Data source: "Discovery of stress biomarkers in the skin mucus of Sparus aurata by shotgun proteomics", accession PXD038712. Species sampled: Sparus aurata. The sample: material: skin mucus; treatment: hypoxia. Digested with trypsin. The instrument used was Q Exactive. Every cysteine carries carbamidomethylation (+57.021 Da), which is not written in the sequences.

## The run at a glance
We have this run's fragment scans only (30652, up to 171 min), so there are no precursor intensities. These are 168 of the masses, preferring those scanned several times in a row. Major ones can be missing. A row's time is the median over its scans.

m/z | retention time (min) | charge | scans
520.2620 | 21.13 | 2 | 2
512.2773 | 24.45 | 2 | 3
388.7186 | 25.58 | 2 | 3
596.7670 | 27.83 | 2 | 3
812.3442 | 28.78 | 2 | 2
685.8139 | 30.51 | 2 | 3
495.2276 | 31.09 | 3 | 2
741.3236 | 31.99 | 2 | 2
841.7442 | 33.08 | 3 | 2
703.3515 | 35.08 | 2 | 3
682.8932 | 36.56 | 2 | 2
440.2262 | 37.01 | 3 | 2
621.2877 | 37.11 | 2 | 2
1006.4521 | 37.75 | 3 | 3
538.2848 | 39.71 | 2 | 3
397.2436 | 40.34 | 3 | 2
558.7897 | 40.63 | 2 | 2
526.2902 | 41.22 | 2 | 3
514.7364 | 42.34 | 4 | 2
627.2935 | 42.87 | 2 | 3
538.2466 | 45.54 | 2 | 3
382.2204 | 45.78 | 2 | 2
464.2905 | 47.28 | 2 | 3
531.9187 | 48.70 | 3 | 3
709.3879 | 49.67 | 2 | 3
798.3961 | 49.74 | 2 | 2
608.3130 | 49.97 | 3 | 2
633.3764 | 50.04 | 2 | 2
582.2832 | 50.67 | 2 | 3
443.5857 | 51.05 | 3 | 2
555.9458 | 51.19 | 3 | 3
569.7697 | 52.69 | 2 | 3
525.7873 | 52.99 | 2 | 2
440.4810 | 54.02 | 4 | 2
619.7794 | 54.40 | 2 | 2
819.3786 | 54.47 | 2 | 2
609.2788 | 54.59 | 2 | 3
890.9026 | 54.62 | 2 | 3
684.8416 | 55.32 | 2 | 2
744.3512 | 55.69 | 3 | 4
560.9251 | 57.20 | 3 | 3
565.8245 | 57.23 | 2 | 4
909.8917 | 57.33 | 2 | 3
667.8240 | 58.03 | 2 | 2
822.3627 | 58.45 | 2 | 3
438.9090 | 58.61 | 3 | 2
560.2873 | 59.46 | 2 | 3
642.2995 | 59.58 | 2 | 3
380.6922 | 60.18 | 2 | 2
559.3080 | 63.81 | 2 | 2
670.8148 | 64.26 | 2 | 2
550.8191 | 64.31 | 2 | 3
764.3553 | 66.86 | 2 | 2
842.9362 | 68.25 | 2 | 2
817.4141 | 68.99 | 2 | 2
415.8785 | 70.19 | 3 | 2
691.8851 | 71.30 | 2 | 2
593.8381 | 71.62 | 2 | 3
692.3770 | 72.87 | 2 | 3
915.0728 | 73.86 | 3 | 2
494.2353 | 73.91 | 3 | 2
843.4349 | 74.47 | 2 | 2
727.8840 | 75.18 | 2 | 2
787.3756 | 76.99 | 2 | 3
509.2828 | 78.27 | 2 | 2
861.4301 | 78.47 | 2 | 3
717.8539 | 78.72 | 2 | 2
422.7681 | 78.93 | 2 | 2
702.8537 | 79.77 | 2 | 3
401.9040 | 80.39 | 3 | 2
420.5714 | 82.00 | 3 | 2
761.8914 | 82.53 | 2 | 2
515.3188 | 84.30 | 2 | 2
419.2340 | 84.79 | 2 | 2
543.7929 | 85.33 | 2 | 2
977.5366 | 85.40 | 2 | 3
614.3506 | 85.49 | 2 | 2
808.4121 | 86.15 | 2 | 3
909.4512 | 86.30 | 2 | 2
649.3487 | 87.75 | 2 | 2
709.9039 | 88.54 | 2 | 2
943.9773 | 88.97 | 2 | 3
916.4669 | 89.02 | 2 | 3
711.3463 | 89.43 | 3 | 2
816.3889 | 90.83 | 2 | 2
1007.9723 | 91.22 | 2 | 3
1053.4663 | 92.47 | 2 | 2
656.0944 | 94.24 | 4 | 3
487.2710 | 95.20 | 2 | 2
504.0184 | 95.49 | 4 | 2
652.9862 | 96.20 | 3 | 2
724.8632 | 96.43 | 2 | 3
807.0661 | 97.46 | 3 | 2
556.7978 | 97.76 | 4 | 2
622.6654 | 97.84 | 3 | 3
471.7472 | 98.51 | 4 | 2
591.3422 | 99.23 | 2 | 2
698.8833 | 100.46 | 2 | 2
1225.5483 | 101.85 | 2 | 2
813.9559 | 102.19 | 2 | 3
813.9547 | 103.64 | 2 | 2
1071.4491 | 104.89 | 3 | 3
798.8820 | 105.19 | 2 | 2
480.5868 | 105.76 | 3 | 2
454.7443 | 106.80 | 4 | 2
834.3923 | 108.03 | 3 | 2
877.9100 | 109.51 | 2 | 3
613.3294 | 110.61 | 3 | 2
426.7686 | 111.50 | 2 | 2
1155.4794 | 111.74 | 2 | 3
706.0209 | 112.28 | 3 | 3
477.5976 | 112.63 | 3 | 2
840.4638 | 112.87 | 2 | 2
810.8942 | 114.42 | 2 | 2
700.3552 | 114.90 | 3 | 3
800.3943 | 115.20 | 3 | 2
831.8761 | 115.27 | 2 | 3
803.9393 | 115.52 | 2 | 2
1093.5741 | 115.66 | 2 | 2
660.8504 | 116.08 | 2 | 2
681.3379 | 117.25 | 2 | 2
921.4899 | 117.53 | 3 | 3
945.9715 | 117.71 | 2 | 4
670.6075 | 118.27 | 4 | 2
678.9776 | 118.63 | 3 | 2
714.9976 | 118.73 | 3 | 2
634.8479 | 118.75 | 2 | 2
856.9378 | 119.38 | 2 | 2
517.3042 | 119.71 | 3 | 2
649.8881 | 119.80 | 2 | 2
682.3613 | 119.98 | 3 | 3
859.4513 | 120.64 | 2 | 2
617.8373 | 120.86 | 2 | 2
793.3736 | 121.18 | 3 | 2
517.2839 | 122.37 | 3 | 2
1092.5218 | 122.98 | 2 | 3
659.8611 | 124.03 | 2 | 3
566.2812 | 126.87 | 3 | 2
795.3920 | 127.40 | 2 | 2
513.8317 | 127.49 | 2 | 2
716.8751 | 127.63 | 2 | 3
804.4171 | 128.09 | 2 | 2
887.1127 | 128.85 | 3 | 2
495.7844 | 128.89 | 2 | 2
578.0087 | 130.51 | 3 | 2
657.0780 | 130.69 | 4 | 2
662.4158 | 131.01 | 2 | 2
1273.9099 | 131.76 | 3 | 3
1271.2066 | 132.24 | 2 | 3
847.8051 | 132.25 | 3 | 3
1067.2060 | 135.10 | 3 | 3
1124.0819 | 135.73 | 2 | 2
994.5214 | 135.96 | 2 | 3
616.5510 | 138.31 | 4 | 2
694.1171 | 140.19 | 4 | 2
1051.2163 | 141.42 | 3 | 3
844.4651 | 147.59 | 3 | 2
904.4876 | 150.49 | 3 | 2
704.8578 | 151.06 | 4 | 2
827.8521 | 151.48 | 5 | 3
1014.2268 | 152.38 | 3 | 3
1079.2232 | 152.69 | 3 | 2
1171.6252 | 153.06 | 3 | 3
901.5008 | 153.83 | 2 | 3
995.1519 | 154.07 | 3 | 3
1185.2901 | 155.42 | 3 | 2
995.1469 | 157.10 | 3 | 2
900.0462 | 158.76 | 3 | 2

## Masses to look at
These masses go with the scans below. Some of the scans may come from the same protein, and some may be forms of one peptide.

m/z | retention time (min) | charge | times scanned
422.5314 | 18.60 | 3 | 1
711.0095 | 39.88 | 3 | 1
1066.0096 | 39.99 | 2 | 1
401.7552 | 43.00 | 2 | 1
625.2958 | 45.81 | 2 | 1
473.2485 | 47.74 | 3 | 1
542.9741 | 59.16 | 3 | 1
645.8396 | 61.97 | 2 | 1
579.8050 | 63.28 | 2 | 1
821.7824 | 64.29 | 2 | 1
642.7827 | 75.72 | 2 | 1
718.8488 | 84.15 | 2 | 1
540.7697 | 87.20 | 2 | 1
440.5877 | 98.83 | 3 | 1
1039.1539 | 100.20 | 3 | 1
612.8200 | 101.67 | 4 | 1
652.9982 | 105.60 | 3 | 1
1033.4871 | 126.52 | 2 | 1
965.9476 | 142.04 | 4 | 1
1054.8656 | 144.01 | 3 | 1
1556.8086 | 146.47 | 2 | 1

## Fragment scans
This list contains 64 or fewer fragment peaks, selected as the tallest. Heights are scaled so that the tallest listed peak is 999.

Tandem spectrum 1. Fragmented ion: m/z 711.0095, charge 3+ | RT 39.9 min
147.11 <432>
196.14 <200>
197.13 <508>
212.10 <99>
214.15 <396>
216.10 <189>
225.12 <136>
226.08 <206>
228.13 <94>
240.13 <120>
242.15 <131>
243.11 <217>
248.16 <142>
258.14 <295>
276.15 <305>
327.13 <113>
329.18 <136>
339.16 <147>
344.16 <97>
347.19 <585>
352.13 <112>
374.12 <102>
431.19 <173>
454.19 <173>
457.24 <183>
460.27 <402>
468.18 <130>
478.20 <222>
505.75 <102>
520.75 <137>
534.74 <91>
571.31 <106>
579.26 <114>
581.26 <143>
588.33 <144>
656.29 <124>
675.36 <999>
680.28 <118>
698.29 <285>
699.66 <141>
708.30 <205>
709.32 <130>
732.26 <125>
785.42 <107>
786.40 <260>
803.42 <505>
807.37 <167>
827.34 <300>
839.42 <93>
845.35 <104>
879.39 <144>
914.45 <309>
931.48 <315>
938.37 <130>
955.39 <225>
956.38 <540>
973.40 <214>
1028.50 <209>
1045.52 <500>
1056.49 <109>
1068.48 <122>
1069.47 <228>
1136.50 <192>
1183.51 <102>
Assignment: QLDDKDEEINQQSQLAEK
Reliability: 99%
Matched peaks:
147.11  y1
214.15  a2
216.10  internal-QS
225.12  b2-NH3
228.13  internal-IN
242.15  b2
243.11  internal-NQ
258.14  y2-H2O
276.15  y2
329.18  a3
339.16  b3-H2O
344.16  internal-QQS
347.19  y3
374.12  internal-DEE
454.19  b4-H2O
457.24  y8-H2O++
460.27  y4
478.20  b8-H2O++
534.74  b9-H2O++
571.31  y5-NH3
588.33  y5
656.29  b11-NH3++
675.36  y6
698.29  b6-NH3
785.42  y7-H2O
786.40  y7-NH3
803.42  y7
827.34  b7-NH3
914.45  y8-NH3
931.48  y8
955.39  b8-H2O
956.38  b8-NH3
973.40  b8
1028.50  y9-NH3
1045.52  y9
1068.48  b9-H2O
1069.47  b9-NH3
1183.51  b10-NH3
Likely co-fragmented peptide: HTDNLQTSVSNQVETDDTK (3+, m/z 711.33): y2 248.16, b4 468.18, y5 579.26, b5 581.26, y6 708.30, b6 709.32, y7 807.37, y10 1136.50

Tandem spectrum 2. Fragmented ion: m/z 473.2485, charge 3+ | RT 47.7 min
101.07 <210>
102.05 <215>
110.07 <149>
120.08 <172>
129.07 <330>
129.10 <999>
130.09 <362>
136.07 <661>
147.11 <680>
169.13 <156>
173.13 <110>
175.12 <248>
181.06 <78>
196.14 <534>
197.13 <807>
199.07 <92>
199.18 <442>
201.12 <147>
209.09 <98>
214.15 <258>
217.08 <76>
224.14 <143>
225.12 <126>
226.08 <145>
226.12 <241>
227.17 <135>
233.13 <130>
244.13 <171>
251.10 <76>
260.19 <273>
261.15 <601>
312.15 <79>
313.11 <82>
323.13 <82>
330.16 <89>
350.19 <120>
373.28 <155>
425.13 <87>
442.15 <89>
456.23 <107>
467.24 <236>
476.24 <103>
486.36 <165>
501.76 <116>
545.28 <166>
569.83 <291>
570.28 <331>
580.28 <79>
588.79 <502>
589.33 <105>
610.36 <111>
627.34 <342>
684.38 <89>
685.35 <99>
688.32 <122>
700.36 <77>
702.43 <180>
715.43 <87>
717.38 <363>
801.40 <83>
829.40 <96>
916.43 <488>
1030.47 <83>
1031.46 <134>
Assignment: QISSLRDELDNK
Reliability: 90%
Matched peaks:
101.07  a1
102.05  immonium E
129.10  y1-H2O
130.09  y1-NH3
147.11  y1
214.15  a2
224.14  b2-H2O
225.12  b2-NH3
244.13  y2-NH3
261.15  y2
312.15  b3-NH3
456.23  b8-H2O++
467.24  precursor-H2O+++
501.76  y8++
545.28  y9++
570.28  b10-H2O++
580.28  y10-NH3++
588.79  y10++

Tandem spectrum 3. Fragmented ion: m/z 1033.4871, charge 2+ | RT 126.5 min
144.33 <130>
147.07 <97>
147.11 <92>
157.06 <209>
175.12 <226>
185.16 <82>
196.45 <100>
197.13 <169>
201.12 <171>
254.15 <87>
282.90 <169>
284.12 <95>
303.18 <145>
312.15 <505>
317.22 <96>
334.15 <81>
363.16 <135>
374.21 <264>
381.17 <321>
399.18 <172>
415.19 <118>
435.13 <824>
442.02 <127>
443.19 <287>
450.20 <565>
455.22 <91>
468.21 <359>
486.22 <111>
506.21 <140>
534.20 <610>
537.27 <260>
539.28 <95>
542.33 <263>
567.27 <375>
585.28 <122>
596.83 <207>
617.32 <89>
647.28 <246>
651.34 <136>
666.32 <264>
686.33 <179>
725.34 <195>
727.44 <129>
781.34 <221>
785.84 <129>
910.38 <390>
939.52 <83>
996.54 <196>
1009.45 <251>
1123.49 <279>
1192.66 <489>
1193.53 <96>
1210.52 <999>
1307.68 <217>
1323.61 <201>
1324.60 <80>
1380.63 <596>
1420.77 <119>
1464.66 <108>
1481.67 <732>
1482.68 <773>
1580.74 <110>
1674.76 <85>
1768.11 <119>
Assignment: [-17.0265]-QLSSSVTGLSNVEDEYAQR
Reliability: 99%
Matched peaks:
175.12  y1
197.13  a2
201.12  internal-LS
303.18  y2
312.15  b3
363.16  internal-YAQ
374.21  y3
381.17  b4-H2O
399.18  b4
468.21  b5-H2O
486.22  b5
537.27  y4
567.27  b6-H2O
585.28  b6
666.32  y5
686.33  b7
725.34  b8-H2O
781.34  y6
910.38  y7
1009.45  y8
1123.49  y9
1210.52  y10
1323.61  y11
1380.63  y12
1464.66  y13-NH3
1481.67  y13
1482.68  y13 iso1
1580.74  y14

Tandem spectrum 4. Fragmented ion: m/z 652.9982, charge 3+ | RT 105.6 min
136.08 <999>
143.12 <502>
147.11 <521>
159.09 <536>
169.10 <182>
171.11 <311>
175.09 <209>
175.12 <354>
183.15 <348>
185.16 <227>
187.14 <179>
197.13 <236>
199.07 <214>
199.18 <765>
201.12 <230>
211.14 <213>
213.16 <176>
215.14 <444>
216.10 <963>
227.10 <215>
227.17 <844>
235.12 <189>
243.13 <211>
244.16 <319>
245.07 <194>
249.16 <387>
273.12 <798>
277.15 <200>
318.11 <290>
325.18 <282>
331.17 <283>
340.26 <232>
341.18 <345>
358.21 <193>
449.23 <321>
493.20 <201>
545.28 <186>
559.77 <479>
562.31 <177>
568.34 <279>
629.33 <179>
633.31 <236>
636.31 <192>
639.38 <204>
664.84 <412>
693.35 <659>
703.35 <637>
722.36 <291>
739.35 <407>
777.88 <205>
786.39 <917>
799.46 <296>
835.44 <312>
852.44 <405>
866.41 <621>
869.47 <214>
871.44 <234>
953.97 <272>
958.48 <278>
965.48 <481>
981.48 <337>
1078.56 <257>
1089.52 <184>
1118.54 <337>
Assignment: TNGIWGPIHELGHNQQR
Reliability: 99%
Matched peaks:
159.09  immonium W
175.12  y1
199.07  b2-NH3
216.10  b2
273.12  b3
545.28  y4
559.77  y9++
664.84  y11++
693.35  y12++
739.35  y6
777.88  y13-NH3++
786.39  y13++
852.44  y7
871.44  y15++
958.48  b9-H2O
981.48  y8
1118.54  y9

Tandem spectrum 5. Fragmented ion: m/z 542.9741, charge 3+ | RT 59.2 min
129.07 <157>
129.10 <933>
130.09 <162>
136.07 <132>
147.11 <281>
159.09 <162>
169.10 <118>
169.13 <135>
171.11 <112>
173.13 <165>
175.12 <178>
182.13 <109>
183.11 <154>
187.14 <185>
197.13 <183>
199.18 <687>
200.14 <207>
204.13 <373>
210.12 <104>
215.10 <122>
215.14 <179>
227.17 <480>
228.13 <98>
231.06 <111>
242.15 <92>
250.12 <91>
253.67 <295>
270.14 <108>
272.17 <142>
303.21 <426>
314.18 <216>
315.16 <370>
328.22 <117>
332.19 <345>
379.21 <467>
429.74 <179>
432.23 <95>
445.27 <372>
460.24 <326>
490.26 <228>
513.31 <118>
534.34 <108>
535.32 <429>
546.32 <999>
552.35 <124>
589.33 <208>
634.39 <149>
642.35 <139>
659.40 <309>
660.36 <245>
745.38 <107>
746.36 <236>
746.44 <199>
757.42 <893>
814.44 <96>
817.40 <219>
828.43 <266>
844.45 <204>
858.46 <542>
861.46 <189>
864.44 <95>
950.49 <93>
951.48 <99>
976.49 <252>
Assignment: QVKPVVDDSLTLQGK
Reliability: 99%
Matched peaks:
129.10  y1-H2O
130.09  y1-NH3
147.11  y1
200.14  a2
204.13  y2
210.12  b2-H2O
228.13  b2
314.18  y3-H2O
315.16  y3-NH3
332.19  y3
432.23  b8-H2O++
445.27  y4
534.34  b5-H2O
535.32  b5-NH3
546.32  y5
552.35  b5
634.39  b6-NH3
659.40  y6
746.44  y7
861.46  y8
864.44  b8-NH3
950.49  b9-H2O
951.48  b9-NH3
976.49  y9
Likely co-fragmented peptide: LITPAVVSER (2+, m/z 542.82): y1 175.12, b2 227.17, b3 328.22, y4 490.26, y5 589.33, y6 660.36, y7 757.42, y8 858.46

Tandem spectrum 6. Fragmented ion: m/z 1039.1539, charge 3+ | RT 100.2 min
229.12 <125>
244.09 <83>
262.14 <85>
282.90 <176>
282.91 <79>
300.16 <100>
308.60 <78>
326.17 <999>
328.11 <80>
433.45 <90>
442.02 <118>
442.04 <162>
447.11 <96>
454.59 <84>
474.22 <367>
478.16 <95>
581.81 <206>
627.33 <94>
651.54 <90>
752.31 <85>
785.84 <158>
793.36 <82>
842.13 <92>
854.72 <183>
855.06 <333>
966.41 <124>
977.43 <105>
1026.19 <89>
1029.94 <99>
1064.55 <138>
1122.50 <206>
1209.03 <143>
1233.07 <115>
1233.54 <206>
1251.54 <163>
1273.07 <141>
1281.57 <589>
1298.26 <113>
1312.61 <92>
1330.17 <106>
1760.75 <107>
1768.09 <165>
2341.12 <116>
Assignment: VEPLDPPEGSSPGEQVFVEGYENGKPDDK
Reliability: 90%
Matched peaks:
229.12  b2
244.09  internal-EN
262.14  y2
300.16  internal-NGK
326.17  b3
328.11  internal-PDD
474.22  y4
1122.50  y10
1233.07  y23++
1233.54  y11-H2O
1251.54  y11
1273.07  y24-NH3++
1281.57  y24++
1312.61  b25-H2O++

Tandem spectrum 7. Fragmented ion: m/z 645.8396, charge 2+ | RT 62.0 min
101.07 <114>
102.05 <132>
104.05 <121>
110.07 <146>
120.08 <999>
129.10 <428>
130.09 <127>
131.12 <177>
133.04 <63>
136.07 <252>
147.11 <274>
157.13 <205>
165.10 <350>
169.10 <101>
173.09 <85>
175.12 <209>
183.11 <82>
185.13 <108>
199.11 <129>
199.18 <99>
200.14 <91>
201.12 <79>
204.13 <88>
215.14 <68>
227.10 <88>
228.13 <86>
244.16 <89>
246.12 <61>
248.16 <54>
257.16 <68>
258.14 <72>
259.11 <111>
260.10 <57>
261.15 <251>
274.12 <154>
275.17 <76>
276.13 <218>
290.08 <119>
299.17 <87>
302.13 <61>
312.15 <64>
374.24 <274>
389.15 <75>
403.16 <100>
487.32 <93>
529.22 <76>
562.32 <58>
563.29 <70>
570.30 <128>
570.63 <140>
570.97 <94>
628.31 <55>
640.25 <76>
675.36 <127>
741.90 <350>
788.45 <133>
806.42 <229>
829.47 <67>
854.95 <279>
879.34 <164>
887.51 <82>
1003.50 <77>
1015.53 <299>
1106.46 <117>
Assignment: FQGEENVIIGGK
Reliability: 99%
Matched peaks:
101.07  immonium Q
102.05  immonium E
120.08  immonium F
129.10  y1-H2O
130.09  y1-NH3
147.11  y1
204.13  y2
228.13  internal-IGG
259.11  b2-NH3
261.15  y3
276.13  b2
374.24  y4
487.32  y5
563.29  y11-H2O++
829.47  y8
1015.53  y10

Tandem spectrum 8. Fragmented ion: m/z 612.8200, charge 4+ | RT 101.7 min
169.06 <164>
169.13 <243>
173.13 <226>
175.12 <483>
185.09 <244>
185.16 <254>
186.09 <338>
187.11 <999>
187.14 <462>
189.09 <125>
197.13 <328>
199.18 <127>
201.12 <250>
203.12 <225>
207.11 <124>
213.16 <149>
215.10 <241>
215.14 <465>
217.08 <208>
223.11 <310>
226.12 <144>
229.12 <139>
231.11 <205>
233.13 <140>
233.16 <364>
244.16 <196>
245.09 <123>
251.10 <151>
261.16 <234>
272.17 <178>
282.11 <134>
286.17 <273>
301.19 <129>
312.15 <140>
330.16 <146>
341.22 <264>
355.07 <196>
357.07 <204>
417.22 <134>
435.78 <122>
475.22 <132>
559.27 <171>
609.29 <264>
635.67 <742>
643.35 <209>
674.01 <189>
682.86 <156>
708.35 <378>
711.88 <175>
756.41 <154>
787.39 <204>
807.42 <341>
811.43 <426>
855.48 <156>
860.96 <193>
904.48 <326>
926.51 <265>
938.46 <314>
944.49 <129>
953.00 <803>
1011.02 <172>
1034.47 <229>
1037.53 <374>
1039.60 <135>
Assignment: LTDVDPSVAQHYHDILLEARR
Reliability: 99%
Matched peaks:
175.12  y1
187.14  a2
197.13  b2-H2O
215.14  b2
312.15  b3-H2O
330.16  b3
435.78  y7++
635.67  y16+++
643.35  y10++
674.01  y17+++
711.88  y11++
811.43  y13++
860.96  y14++
904.48  y15++
944.49  y16-NH3++
953.00  y16++

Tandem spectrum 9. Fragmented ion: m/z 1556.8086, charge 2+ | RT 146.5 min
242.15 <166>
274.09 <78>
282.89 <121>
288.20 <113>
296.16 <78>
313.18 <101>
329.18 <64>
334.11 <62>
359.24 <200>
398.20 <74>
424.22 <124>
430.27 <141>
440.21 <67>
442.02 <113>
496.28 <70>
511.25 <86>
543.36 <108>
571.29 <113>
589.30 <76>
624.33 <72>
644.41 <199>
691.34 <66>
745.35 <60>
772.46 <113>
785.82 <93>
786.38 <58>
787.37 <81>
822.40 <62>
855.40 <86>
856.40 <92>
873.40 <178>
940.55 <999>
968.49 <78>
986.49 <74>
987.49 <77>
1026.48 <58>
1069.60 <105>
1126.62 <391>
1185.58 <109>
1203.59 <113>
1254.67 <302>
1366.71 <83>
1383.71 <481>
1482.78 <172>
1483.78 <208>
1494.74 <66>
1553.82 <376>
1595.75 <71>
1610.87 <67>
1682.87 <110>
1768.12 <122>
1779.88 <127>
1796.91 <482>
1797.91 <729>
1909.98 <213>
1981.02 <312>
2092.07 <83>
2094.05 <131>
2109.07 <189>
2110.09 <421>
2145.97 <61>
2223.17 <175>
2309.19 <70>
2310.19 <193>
Assignment: EALQFSQSIQAINEAVEQGEPAQTLAALR
Reliability: 90%
Matched peaks:
242.15  internal-LQ
288.20  y2
296.16  b3-H2O
313.18  internal-ALQ
329.18  internal-QSI
359.24  y3
398.20  internal-PAQT
424.22  b4-H2O
430.27  y4
543.36  y5
571.29  b5-H2O
589.30  b5
644.41  y6
772.46  y7
786.38  b7-H2O
873.40  b8-H2O
940.55  y9
986.49  b9-H2O
987.49  b9-H2O iso1
1069.60  y10
1126.62  y11
1185.58  b11-H2O
1203.59  b11
1254.67  y12
1383.71  y13
1482.78  y14
1483.78  y14 iso1
1553.82  y15
1682.87  y16
1779.88  y17-NH3
1796.91  y17
1797.91  y17 iso1
1909.98  y18
1981.02  y19
2092.07  y20-NH3
2109.07  y20
2309.19  y22

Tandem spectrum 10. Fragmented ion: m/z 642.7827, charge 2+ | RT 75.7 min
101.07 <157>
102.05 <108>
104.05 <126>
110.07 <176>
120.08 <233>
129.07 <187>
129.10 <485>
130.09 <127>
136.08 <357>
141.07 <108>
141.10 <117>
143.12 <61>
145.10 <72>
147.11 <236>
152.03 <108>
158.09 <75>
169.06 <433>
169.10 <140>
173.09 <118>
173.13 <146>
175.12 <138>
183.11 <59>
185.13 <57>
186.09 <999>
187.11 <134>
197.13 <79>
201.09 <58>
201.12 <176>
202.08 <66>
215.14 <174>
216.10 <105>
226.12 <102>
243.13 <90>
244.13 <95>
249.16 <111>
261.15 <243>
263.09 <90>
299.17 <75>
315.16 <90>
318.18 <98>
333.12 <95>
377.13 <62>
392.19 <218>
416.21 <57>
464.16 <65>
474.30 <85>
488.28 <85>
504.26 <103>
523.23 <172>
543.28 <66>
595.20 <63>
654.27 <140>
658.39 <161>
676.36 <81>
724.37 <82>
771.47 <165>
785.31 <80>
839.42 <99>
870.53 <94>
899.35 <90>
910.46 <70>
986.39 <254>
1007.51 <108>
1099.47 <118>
Assignment: GQLSNMMMMNK
Reliability: 99%
Matched peaks:
101.07  immonium Q
104.05  immonium M
129.10  y1-H2O
130.09  y1-NH3
147.11  y1
158.09  a2
169.06  b2-NH3
186.09  b2
244.13  y2-NH3
261.15  y2
299.17  b3
315.16  internal-LSN
333.12  internal-SNM
377.13  internal-NMM
392.19  y3
464.16  internal-SNMM
523.23  y4
654.27  y5
785.31  y6
899.35  y7
986.39  y8
1099.47  y9
Likely co-fragmented peptide: VTSQVLGLGINGK (2+, m/z 643.38): b2 201.12, y3 318.18, b4 416.21, y5 488.28, y7 658.39, y8 771.47, y9 870.53

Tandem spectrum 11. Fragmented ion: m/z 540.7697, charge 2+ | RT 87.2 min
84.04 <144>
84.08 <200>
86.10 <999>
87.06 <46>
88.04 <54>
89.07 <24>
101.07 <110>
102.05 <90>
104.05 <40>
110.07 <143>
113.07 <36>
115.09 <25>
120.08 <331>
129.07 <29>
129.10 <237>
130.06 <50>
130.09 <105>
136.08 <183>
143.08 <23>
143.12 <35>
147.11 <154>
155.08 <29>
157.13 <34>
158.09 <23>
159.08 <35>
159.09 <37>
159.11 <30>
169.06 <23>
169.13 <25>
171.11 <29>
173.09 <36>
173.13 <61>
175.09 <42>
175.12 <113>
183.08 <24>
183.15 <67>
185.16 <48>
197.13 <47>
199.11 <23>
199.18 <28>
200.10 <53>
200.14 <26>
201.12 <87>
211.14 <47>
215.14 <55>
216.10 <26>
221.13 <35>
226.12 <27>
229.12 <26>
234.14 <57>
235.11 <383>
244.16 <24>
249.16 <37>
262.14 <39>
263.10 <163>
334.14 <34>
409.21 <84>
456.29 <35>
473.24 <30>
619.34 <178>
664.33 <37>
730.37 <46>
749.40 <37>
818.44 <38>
Assignment: DFAQPIFDK
Reliability: 99%
Matched peaks:
84.04  immonium Q-NH3
84.08  immonium K-NH3
86.10  immonium L/I
88.04  a1
101.07  immonium Q
120.08  immonium F
129.10  y1-H2O
130.09  y1-NH3
147.11  y1
183.15  internal-PI-CO
200.10  internal-AQ
211.14  internal-PI
226.12  internal-QP
235.11  a2
262.14  y2
263.10  b2
334.14  b3
409.21  y3
473.24  internal-PIFD
619.34  y5
730.37  y6-NH3
818.44  y7

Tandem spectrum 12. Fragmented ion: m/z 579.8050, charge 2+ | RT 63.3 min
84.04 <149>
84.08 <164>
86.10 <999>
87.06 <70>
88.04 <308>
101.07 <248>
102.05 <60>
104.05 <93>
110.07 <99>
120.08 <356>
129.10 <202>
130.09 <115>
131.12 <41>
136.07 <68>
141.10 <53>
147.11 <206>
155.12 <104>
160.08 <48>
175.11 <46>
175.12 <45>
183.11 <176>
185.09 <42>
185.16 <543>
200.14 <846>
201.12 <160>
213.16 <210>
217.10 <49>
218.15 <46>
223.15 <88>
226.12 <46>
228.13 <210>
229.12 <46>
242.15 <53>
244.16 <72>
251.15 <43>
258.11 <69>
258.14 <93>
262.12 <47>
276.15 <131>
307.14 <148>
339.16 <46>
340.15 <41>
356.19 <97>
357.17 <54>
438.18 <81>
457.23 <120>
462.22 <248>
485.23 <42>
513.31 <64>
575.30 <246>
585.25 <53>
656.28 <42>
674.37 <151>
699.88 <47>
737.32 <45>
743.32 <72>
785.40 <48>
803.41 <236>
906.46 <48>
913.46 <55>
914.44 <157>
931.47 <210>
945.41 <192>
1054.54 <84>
Assignment: NLQEVLGEEK
Reliability: 99%
Matched peaks:
84.04  immonium E-H2O
84.08  immonium K-NH3
86.10  immonium L/I
87.06  a1
101.07  immonium Q
102.05  immonium E
129.10  y1-H2O
130.09  y1-NH3
147.11  y1
200.14  a2
201.12  internal-EV-CO
228.13  b2
229.12  internal-EV
242.15  internal-LQ
258.11  internal-QE
258.14  y2-H2O
276.15  y2
339.16  b3-NH3
356.19  b3
357.17  internal-QEV
457.23  y8-H2O++
462.22  y4
485.23  b4
575.30  y5
674.37  y6
785.40  y7-H2O
803.41  y7
913.46  y8-H2O
914.44  y8-NH3
931.47  y8
Likely co-fragmented peptide: LVTTSAFMCK (2+, m/z 579.29): b2 213.16, y2 307.14, y3 438.18, y4 585.25, y5 656.28, y6 743.32, y8 945.41

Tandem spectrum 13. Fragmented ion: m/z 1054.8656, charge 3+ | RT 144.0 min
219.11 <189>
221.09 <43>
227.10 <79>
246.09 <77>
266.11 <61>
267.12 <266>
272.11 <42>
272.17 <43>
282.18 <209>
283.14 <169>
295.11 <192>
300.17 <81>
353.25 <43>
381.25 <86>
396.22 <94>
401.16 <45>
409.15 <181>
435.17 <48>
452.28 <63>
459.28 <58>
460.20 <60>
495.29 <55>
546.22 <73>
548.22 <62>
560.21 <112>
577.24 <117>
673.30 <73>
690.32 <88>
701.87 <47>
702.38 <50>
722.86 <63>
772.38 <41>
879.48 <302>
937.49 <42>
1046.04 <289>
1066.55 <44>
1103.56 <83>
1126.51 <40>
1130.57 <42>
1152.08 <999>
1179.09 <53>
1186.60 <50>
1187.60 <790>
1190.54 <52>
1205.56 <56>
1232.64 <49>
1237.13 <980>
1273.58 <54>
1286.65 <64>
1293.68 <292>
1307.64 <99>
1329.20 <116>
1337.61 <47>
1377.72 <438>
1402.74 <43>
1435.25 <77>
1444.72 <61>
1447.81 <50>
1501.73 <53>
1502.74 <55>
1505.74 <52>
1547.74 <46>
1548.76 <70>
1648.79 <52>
Assignment: YMNPAIVAPDAFDIIEVSAGGQLTTEQRR
Reliability: 90%
Matched peaks:
219.11  internal-AF
246.09  internal-MN
267.12  a2
282.18  internal-PAI
283.14  internal-NPA
295.11  b2
381.25  internal-PAIV
396.22  internal-NPAI
409.15  b3
452.28  internal-PAIVA
459.28  y3
460.20  internal-TTEQ
546.22  internal-PDAFD
560.21  b5-NH3
577.24  b5
673.30  b6-NH3
690.32  b6
701.87  y13++
702.38  y13++ iso1
772.38  b7-NH3
879.48  y16++
1046.04  y19++
1103.56  y20++
1126.51  b11-NH3
1152.08  y21++
1179.09  y22-NH3++
1187.60  y22++
1237.13  y23++
1273.58  b12-NH3
1286.65  y12-NH3
1293.68  y24++
1329.20  y25++
1377.72  y26++
1402.74  y13

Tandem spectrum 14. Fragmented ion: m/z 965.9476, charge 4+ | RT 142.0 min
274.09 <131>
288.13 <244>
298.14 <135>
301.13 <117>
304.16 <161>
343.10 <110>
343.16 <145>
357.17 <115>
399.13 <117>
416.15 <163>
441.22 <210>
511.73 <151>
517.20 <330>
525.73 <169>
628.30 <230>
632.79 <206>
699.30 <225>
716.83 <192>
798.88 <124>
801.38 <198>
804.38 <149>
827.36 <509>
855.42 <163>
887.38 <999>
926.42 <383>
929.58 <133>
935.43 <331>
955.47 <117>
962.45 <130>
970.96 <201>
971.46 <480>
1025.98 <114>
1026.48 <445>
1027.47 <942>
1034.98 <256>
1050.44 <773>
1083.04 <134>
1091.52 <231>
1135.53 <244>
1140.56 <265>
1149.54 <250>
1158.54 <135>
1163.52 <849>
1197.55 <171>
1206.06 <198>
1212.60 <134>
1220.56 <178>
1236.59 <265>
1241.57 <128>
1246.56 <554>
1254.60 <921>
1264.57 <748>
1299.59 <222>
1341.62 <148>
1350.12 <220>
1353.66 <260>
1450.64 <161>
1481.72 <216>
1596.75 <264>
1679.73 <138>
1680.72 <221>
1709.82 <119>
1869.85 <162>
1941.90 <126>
Assignment: AAAREEGSDYLTWNDIQACIDQVNLTVQEEHER
Reliability: 99%
Matched peaks:
288.13  internal-TW
301.13  internal-WN
304.16  y2
343.16  y8+++
357.17  internal-DIQ
416.15  internal-WND
441.22  y3
517.20  internal-TWND
525.73  b10++
628.30  b6
632.79  b12++
699.30  y5
716.83  b13-H2O++
798.88  y13++
804.38  y20+++
827.36  y6
855.42  y14++
887.38  b9
926.42  y7
935.43  y15++
962.45  y16-NH3++
970.96  y16++
1025.98  y17-H2O++
1026.48  y17-NH3++
1027.47  y8
1034.98  y17++
1050.44  b10
1091.52  y18++
1135.53  a11
1140.56  y9
1163.52  b11
1197.55  y20-NH3++
1206.06  y20++
1236.59  y10-H2O
1246.56  b12-H2O
1254.60  y10
1264.57  b12
1353.66  y11
1450.64  b13
1481.72  y12
1596.75  y13
1679.73  b15
1709.82  y14
1869.85  y15

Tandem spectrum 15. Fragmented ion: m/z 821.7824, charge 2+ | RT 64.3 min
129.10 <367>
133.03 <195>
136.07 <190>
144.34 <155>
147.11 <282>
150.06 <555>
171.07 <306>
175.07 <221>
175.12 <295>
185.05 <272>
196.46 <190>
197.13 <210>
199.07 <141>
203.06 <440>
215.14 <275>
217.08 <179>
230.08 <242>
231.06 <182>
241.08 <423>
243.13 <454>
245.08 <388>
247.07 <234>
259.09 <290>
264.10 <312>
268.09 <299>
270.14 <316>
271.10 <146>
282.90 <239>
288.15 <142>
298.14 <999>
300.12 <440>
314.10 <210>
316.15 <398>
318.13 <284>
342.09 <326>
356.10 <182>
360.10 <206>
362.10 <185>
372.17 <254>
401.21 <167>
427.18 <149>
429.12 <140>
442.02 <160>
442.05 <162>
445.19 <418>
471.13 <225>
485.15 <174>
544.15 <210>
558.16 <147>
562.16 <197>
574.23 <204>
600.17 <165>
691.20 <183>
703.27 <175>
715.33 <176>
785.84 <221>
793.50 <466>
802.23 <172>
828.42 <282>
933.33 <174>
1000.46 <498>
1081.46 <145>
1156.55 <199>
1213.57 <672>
Assignment: DSLEEEDDSDEDNM
Reliability: 99%
Matched peaks:
150.06  y1
175.07  a2
185.05  b2-H2O
203.06  b2
247.07  y2-NH3
264.10  y2
288.15  a3
298.14  b3-H2O
316.15  b3
342.09  internal-EDD-H2O
360.10  internal-EDD
362.10  y3-NH3
372.17  internal-LEE
427.18  b4-H2O
445.19  b4
574.23  b5
703.27  b6
933.33  b8

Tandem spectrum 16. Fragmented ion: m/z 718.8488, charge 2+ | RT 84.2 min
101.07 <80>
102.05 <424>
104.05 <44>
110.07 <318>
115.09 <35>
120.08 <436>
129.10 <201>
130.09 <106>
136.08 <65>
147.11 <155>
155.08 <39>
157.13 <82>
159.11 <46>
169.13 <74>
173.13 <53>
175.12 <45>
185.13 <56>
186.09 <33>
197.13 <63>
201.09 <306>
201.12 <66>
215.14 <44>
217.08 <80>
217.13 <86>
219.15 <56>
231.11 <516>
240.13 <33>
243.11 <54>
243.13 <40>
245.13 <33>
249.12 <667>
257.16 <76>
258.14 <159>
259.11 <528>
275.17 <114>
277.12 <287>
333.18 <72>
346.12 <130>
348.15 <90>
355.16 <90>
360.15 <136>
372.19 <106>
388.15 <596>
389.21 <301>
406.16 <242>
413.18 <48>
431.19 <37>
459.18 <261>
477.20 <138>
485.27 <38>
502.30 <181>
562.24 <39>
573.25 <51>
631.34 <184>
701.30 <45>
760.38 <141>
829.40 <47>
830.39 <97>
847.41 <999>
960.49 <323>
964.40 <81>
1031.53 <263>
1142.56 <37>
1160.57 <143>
Assignment: EFEAISEELNQK
Reliability: 99%
Matched peaks:
101.07  immonium Q
102.05  a1
120.08  immonium F
129.10  y1-H2O
130.09  y1-NH3
147.11  y1
157.13  internal-AI-CO
173.13  internal-IS-CO
185.13  internal-AI
201.09  internal-EA
201.12  internal-IS
215.14  internal-EL-CO
217.08  internal-SE
243.11  internal-NQ
243.13  internal-EL
249.12  a2
257.16  y2-H2O
258.14  y2-NH3
259.11  b2-H2O
275.17  y2
277.12  b2
346.12  internal-SEE
348.15  internal-FEA
372.19  y3-NH3
388.15  b3-H2O
389.21  y3
406.16  b3
459.18  b4-H2O
477.20  b4
485.27  y4-NH3
502.30  y4
631.34  y5
760.38  y6
829.40  y7-H2O
830.39  y7-NH3
847.41  y7
960.49  y8
1031.53  y9
1142.56  y10-H2O
1160.57  y10

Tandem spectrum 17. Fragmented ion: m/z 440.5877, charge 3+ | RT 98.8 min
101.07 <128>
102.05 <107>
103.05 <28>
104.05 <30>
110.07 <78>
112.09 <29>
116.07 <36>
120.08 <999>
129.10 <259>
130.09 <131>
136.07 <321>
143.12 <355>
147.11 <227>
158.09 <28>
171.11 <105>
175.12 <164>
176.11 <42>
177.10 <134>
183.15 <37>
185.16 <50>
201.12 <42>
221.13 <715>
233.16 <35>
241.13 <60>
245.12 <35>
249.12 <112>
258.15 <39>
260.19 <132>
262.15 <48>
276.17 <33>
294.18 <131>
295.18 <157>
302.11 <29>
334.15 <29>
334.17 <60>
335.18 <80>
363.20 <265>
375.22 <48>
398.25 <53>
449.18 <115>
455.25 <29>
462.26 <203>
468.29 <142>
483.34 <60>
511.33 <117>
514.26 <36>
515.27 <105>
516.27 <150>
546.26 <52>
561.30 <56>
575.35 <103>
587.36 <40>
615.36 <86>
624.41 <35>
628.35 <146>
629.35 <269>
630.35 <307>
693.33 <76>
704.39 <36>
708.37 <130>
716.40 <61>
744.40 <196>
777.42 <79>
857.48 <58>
Assignment: TRPLFELVTSR isolated at M+1
Reliability: 99%
Matched peaks:
102.05  immonium E
112.09  immonium R-NH3
120.08  immonium F
158.09  y1-NH3
175.12  y1
241.13  b2-NH3
245.12  y2-NH3
258.15  b2
262.15  y2
363.20  y3
462.26  y4
468.29  b4
575.35  y5
587.36  a5
615.36  b5
704.39  y6
716.40  a6
744.40  b6
857.48  b7

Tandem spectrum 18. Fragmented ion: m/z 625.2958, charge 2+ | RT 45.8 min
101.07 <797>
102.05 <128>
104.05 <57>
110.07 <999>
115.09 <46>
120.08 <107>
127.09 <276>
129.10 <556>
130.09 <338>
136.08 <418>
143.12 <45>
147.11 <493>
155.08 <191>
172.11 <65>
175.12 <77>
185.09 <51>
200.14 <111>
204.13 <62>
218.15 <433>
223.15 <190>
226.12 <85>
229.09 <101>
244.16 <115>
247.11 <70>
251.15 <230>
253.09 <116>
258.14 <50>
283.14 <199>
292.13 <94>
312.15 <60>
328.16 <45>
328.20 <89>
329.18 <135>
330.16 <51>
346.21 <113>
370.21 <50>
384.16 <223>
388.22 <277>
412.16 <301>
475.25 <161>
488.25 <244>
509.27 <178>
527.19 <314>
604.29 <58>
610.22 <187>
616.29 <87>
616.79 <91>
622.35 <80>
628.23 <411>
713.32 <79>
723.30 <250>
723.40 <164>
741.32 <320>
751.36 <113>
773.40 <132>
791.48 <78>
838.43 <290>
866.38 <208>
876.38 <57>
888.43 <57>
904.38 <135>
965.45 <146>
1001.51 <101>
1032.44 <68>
Assignment: [-17.0265]-QYHDTLYQAK
Reliability: 99%
Matched peaks:
101.07  immonium Q
110.07  immonium H
129.10  y1-H2O
130.09  y1-NH3
136.08  immonium Y
147.11  y1
200.14  y2-H2O
218.15  y2
247.11  a2
253.09  internal-HD
292.13  internal-YQ
312.15  internal-DTL-H2O
328.20  y3-H2O
329.18  y3-NH3
330.16  internal-DTL
346.21  y3
384.16  a3
412.16  b3
488.25  y8++
509.27  y4
527.19  b4
610.22  b5-H2O
616.29  precursor-H2O++
616.79  precursor-NH3++
622.35  y5
628.23  b5
713.32  a6
723.30  b6-H2O
723.40  y6
741.32  b6
838.43  y7
876.38  a7
904.38  b7
1032.44  b8

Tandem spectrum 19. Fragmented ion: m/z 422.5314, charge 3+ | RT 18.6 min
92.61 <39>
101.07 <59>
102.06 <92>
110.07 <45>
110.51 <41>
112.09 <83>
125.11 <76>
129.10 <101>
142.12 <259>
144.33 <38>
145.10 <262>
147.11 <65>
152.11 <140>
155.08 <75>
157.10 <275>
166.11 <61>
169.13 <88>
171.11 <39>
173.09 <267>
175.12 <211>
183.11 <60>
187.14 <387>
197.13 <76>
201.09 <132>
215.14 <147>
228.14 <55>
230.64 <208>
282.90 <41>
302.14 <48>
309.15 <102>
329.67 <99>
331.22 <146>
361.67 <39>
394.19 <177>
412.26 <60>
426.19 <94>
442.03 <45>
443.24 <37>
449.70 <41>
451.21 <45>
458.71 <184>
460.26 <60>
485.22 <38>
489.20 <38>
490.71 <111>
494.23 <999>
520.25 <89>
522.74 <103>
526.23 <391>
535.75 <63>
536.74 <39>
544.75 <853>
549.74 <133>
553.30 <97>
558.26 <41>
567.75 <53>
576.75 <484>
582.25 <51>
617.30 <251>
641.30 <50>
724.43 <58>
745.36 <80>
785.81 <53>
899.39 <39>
Assignment: LTAEEM[+15.9949]DERR
Reliability: 99%
Matched peaks:
102.06  immonium E
112.09  immonium R-NH3
166.11  y2++
175.12  y1
187.14  a2
197.13  b2-H2O
215.14  b2
230.64  y3++
302.14  internal-TAE
329.67  y5-CH4SO++
331.22  y2
361.67  y5++
394.19  y6-CH4SO++
426.19  y6++
443.24  y3-NH3
458.71  y7-CH4SO++
460.26  y3
490.71  y7++
494.23  y8-CH4SO++
526.23  y8++
544.75  y9-CH4SO++
558.26  y4-NH3
567.75  y9-H2O++
576.75  y9++

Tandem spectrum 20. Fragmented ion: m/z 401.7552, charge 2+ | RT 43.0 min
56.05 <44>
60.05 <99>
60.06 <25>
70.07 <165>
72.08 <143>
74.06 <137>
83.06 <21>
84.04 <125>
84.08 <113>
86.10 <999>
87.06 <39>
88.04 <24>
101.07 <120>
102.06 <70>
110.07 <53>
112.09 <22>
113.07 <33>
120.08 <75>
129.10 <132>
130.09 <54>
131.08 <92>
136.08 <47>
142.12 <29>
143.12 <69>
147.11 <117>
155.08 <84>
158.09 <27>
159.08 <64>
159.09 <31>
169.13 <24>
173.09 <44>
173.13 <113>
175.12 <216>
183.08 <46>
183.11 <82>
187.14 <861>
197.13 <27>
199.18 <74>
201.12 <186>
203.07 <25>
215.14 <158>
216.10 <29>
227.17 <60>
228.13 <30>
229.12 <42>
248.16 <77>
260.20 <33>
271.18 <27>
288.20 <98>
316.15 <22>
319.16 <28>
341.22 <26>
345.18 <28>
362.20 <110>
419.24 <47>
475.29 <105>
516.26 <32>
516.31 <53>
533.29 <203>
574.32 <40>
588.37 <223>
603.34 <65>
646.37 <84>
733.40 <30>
Assignment: TLLLNTK
Reliability: 99%
Matched peaks:
74.06  a1
84.08  immonium K-NH3
86.10  immonium L/I
87.06  immonium N
129.10  y1-H2O
130.09  y1-NH3
147.11  y1
187.14  a2
197.13  b2-H2O
199.18  internal-LL-CO
215.14  b2
216.10  internal-NT
227.17  internal-LL
228.13  internal-LN
248.16  y2
341.22  internal-LLN
345.18  y3-NH3
362.20  y3
475.29  y4
588.37  y5

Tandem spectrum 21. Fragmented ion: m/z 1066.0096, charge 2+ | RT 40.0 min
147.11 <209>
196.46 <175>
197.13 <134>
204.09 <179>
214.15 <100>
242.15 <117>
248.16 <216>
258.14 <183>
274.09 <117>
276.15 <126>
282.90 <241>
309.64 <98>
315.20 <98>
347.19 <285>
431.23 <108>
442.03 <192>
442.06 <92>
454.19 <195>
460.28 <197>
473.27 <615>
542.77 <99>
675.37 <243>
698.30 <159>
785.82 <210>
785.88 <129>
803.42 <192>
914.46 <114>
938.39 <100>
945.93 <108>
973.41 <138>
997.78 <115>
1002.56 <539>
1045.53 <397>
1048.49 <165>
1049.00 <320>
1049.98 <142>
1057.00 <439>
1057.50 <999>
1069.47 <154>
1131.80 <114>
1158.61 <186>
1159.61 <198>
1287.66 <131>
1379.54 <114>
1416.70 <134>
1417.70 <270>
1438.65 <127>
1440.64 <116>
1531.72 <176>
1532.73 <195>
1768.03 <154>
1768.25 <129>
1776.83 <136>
Same neutral mass as scan 1, at another charge and at about the same time. The peaks in common include that scan's b8, y1, y2, y3, y4, y6, y7 and y9.
Assignment: QLDDKDEEINQQSQLAEK
Reliability: 99%
Matched peaks:
147.11  y1
214.15  a2
242.15  b2
258.14  y2-H2O
276.15  y2
347.19  y3
454.19  b4-H2O
460.28  y4
675.37  y6
698.30  b6-NH3
803.42  y7
914.46  y8-NH3
973.41  b8
1045.53  y9
1057.00  precursor-H2O++
1057.50  precursor-NH3++
1069.47  b9-NH3
1158.61  y10
1159.61  y10 iso1
1287.66  y11
1416.70  y12
1438.65  b12-H2O
1531.72  y13
1532.73  y13 iso1

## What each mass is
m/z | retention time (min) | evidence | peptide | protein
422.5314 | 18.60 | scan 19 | LTAEEM[+15.9949]DERR | IQGAP1
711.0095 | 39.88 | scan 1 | QLDDKDEEINQQSQLAEK | KIF5B
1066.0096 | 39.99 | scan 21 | QLDDKDEEINQQSQLAEK | KIF5B
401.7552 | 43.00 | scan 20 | TLLLNTK | IQGAP1
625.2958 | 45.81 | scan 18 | [-17.0265]-QYHDTLYQAK | IQGAP1
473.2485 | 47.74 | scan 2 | QISSLRDELDNK | KIF5B
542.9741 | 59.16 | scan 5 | QVKPVVDDSLTLQGK | IQGAP1
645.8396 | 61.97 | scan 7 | FQGEENVIIGGK | KIF5B
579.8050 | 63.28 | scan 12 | NLQEVLGEEK | YARS1
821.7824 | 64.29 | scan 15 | DSLEEEDDSDEDNM | PSMA3
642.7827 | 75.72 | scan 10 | GQLSNMMMMNK | IQGAP1
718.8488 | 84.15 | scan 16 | EFEAISEELNQK | KIF5B
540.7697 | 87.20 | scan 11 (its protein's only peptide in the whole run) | DFAQPIFDK | D-arabinitol 2-dehydrogenase [ribulose-forming] (A0A671XF61) (rests on one peptide)
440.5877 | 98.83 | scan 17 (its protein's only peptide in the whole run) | TRPLFELVTSR isolated at M+1 | C8B (rests on one peptide)
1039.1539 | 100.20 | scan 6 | VEPLDPPEGSSPGEQVFVEGYENGKPDDK | YARS1
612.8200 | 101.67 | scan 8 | LTDVDPSVAQHYHDILLEARR | IQGAP1
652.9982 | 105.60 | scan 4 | TNGIWGPIHELGHNQQR | Si:ch211-210b2.2 (A0A671THX7)
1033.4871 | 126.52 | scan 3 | [-17.0265]-QLSSSVTGLSNVEDEYAQR | IQGAP1
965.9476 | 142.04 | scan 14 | AAAREEGSDYLTWNDIQACIDQVNLTVQEEHER | IQGAP1
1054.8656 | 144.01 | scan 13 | YMNPAIVAPDAFDIIEVSAGGQLTTEQRR | IQGAP1
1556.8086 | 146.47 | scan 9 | EALQFSQSIQAINEAVEQGEPAQTLAALR | IQGAP1

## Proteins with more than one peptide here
- Scans 1, 2, 7, 16 and 21: 4 peptides of Kinesin-like protein (KIF5B, A0A671WMP3). These scans cover residues 33-44, 429-446, 513-524 and 713-724 of its 963 residues.
- Scans 3, 5, 8, 9, 10, 13, 14, 18, 19 and 20: 10 peptides of IQ motif containing GTPase activating protein 1 (IQGAP1, A0A671W1W4). These scans cover residues 24-33, 255-264, 475-493, 503-535, 565-585, 616-644, 940-950, 1192-1220, 1380-1386 and 1437-1451 of its 1653 residues.
- Scans 6 and 12: 2 peptides of Tyrosine--tRNA ligase (YARS1, A0A671U9T9). These scans cover residues 17-26 and 457-485 of its 533 residues.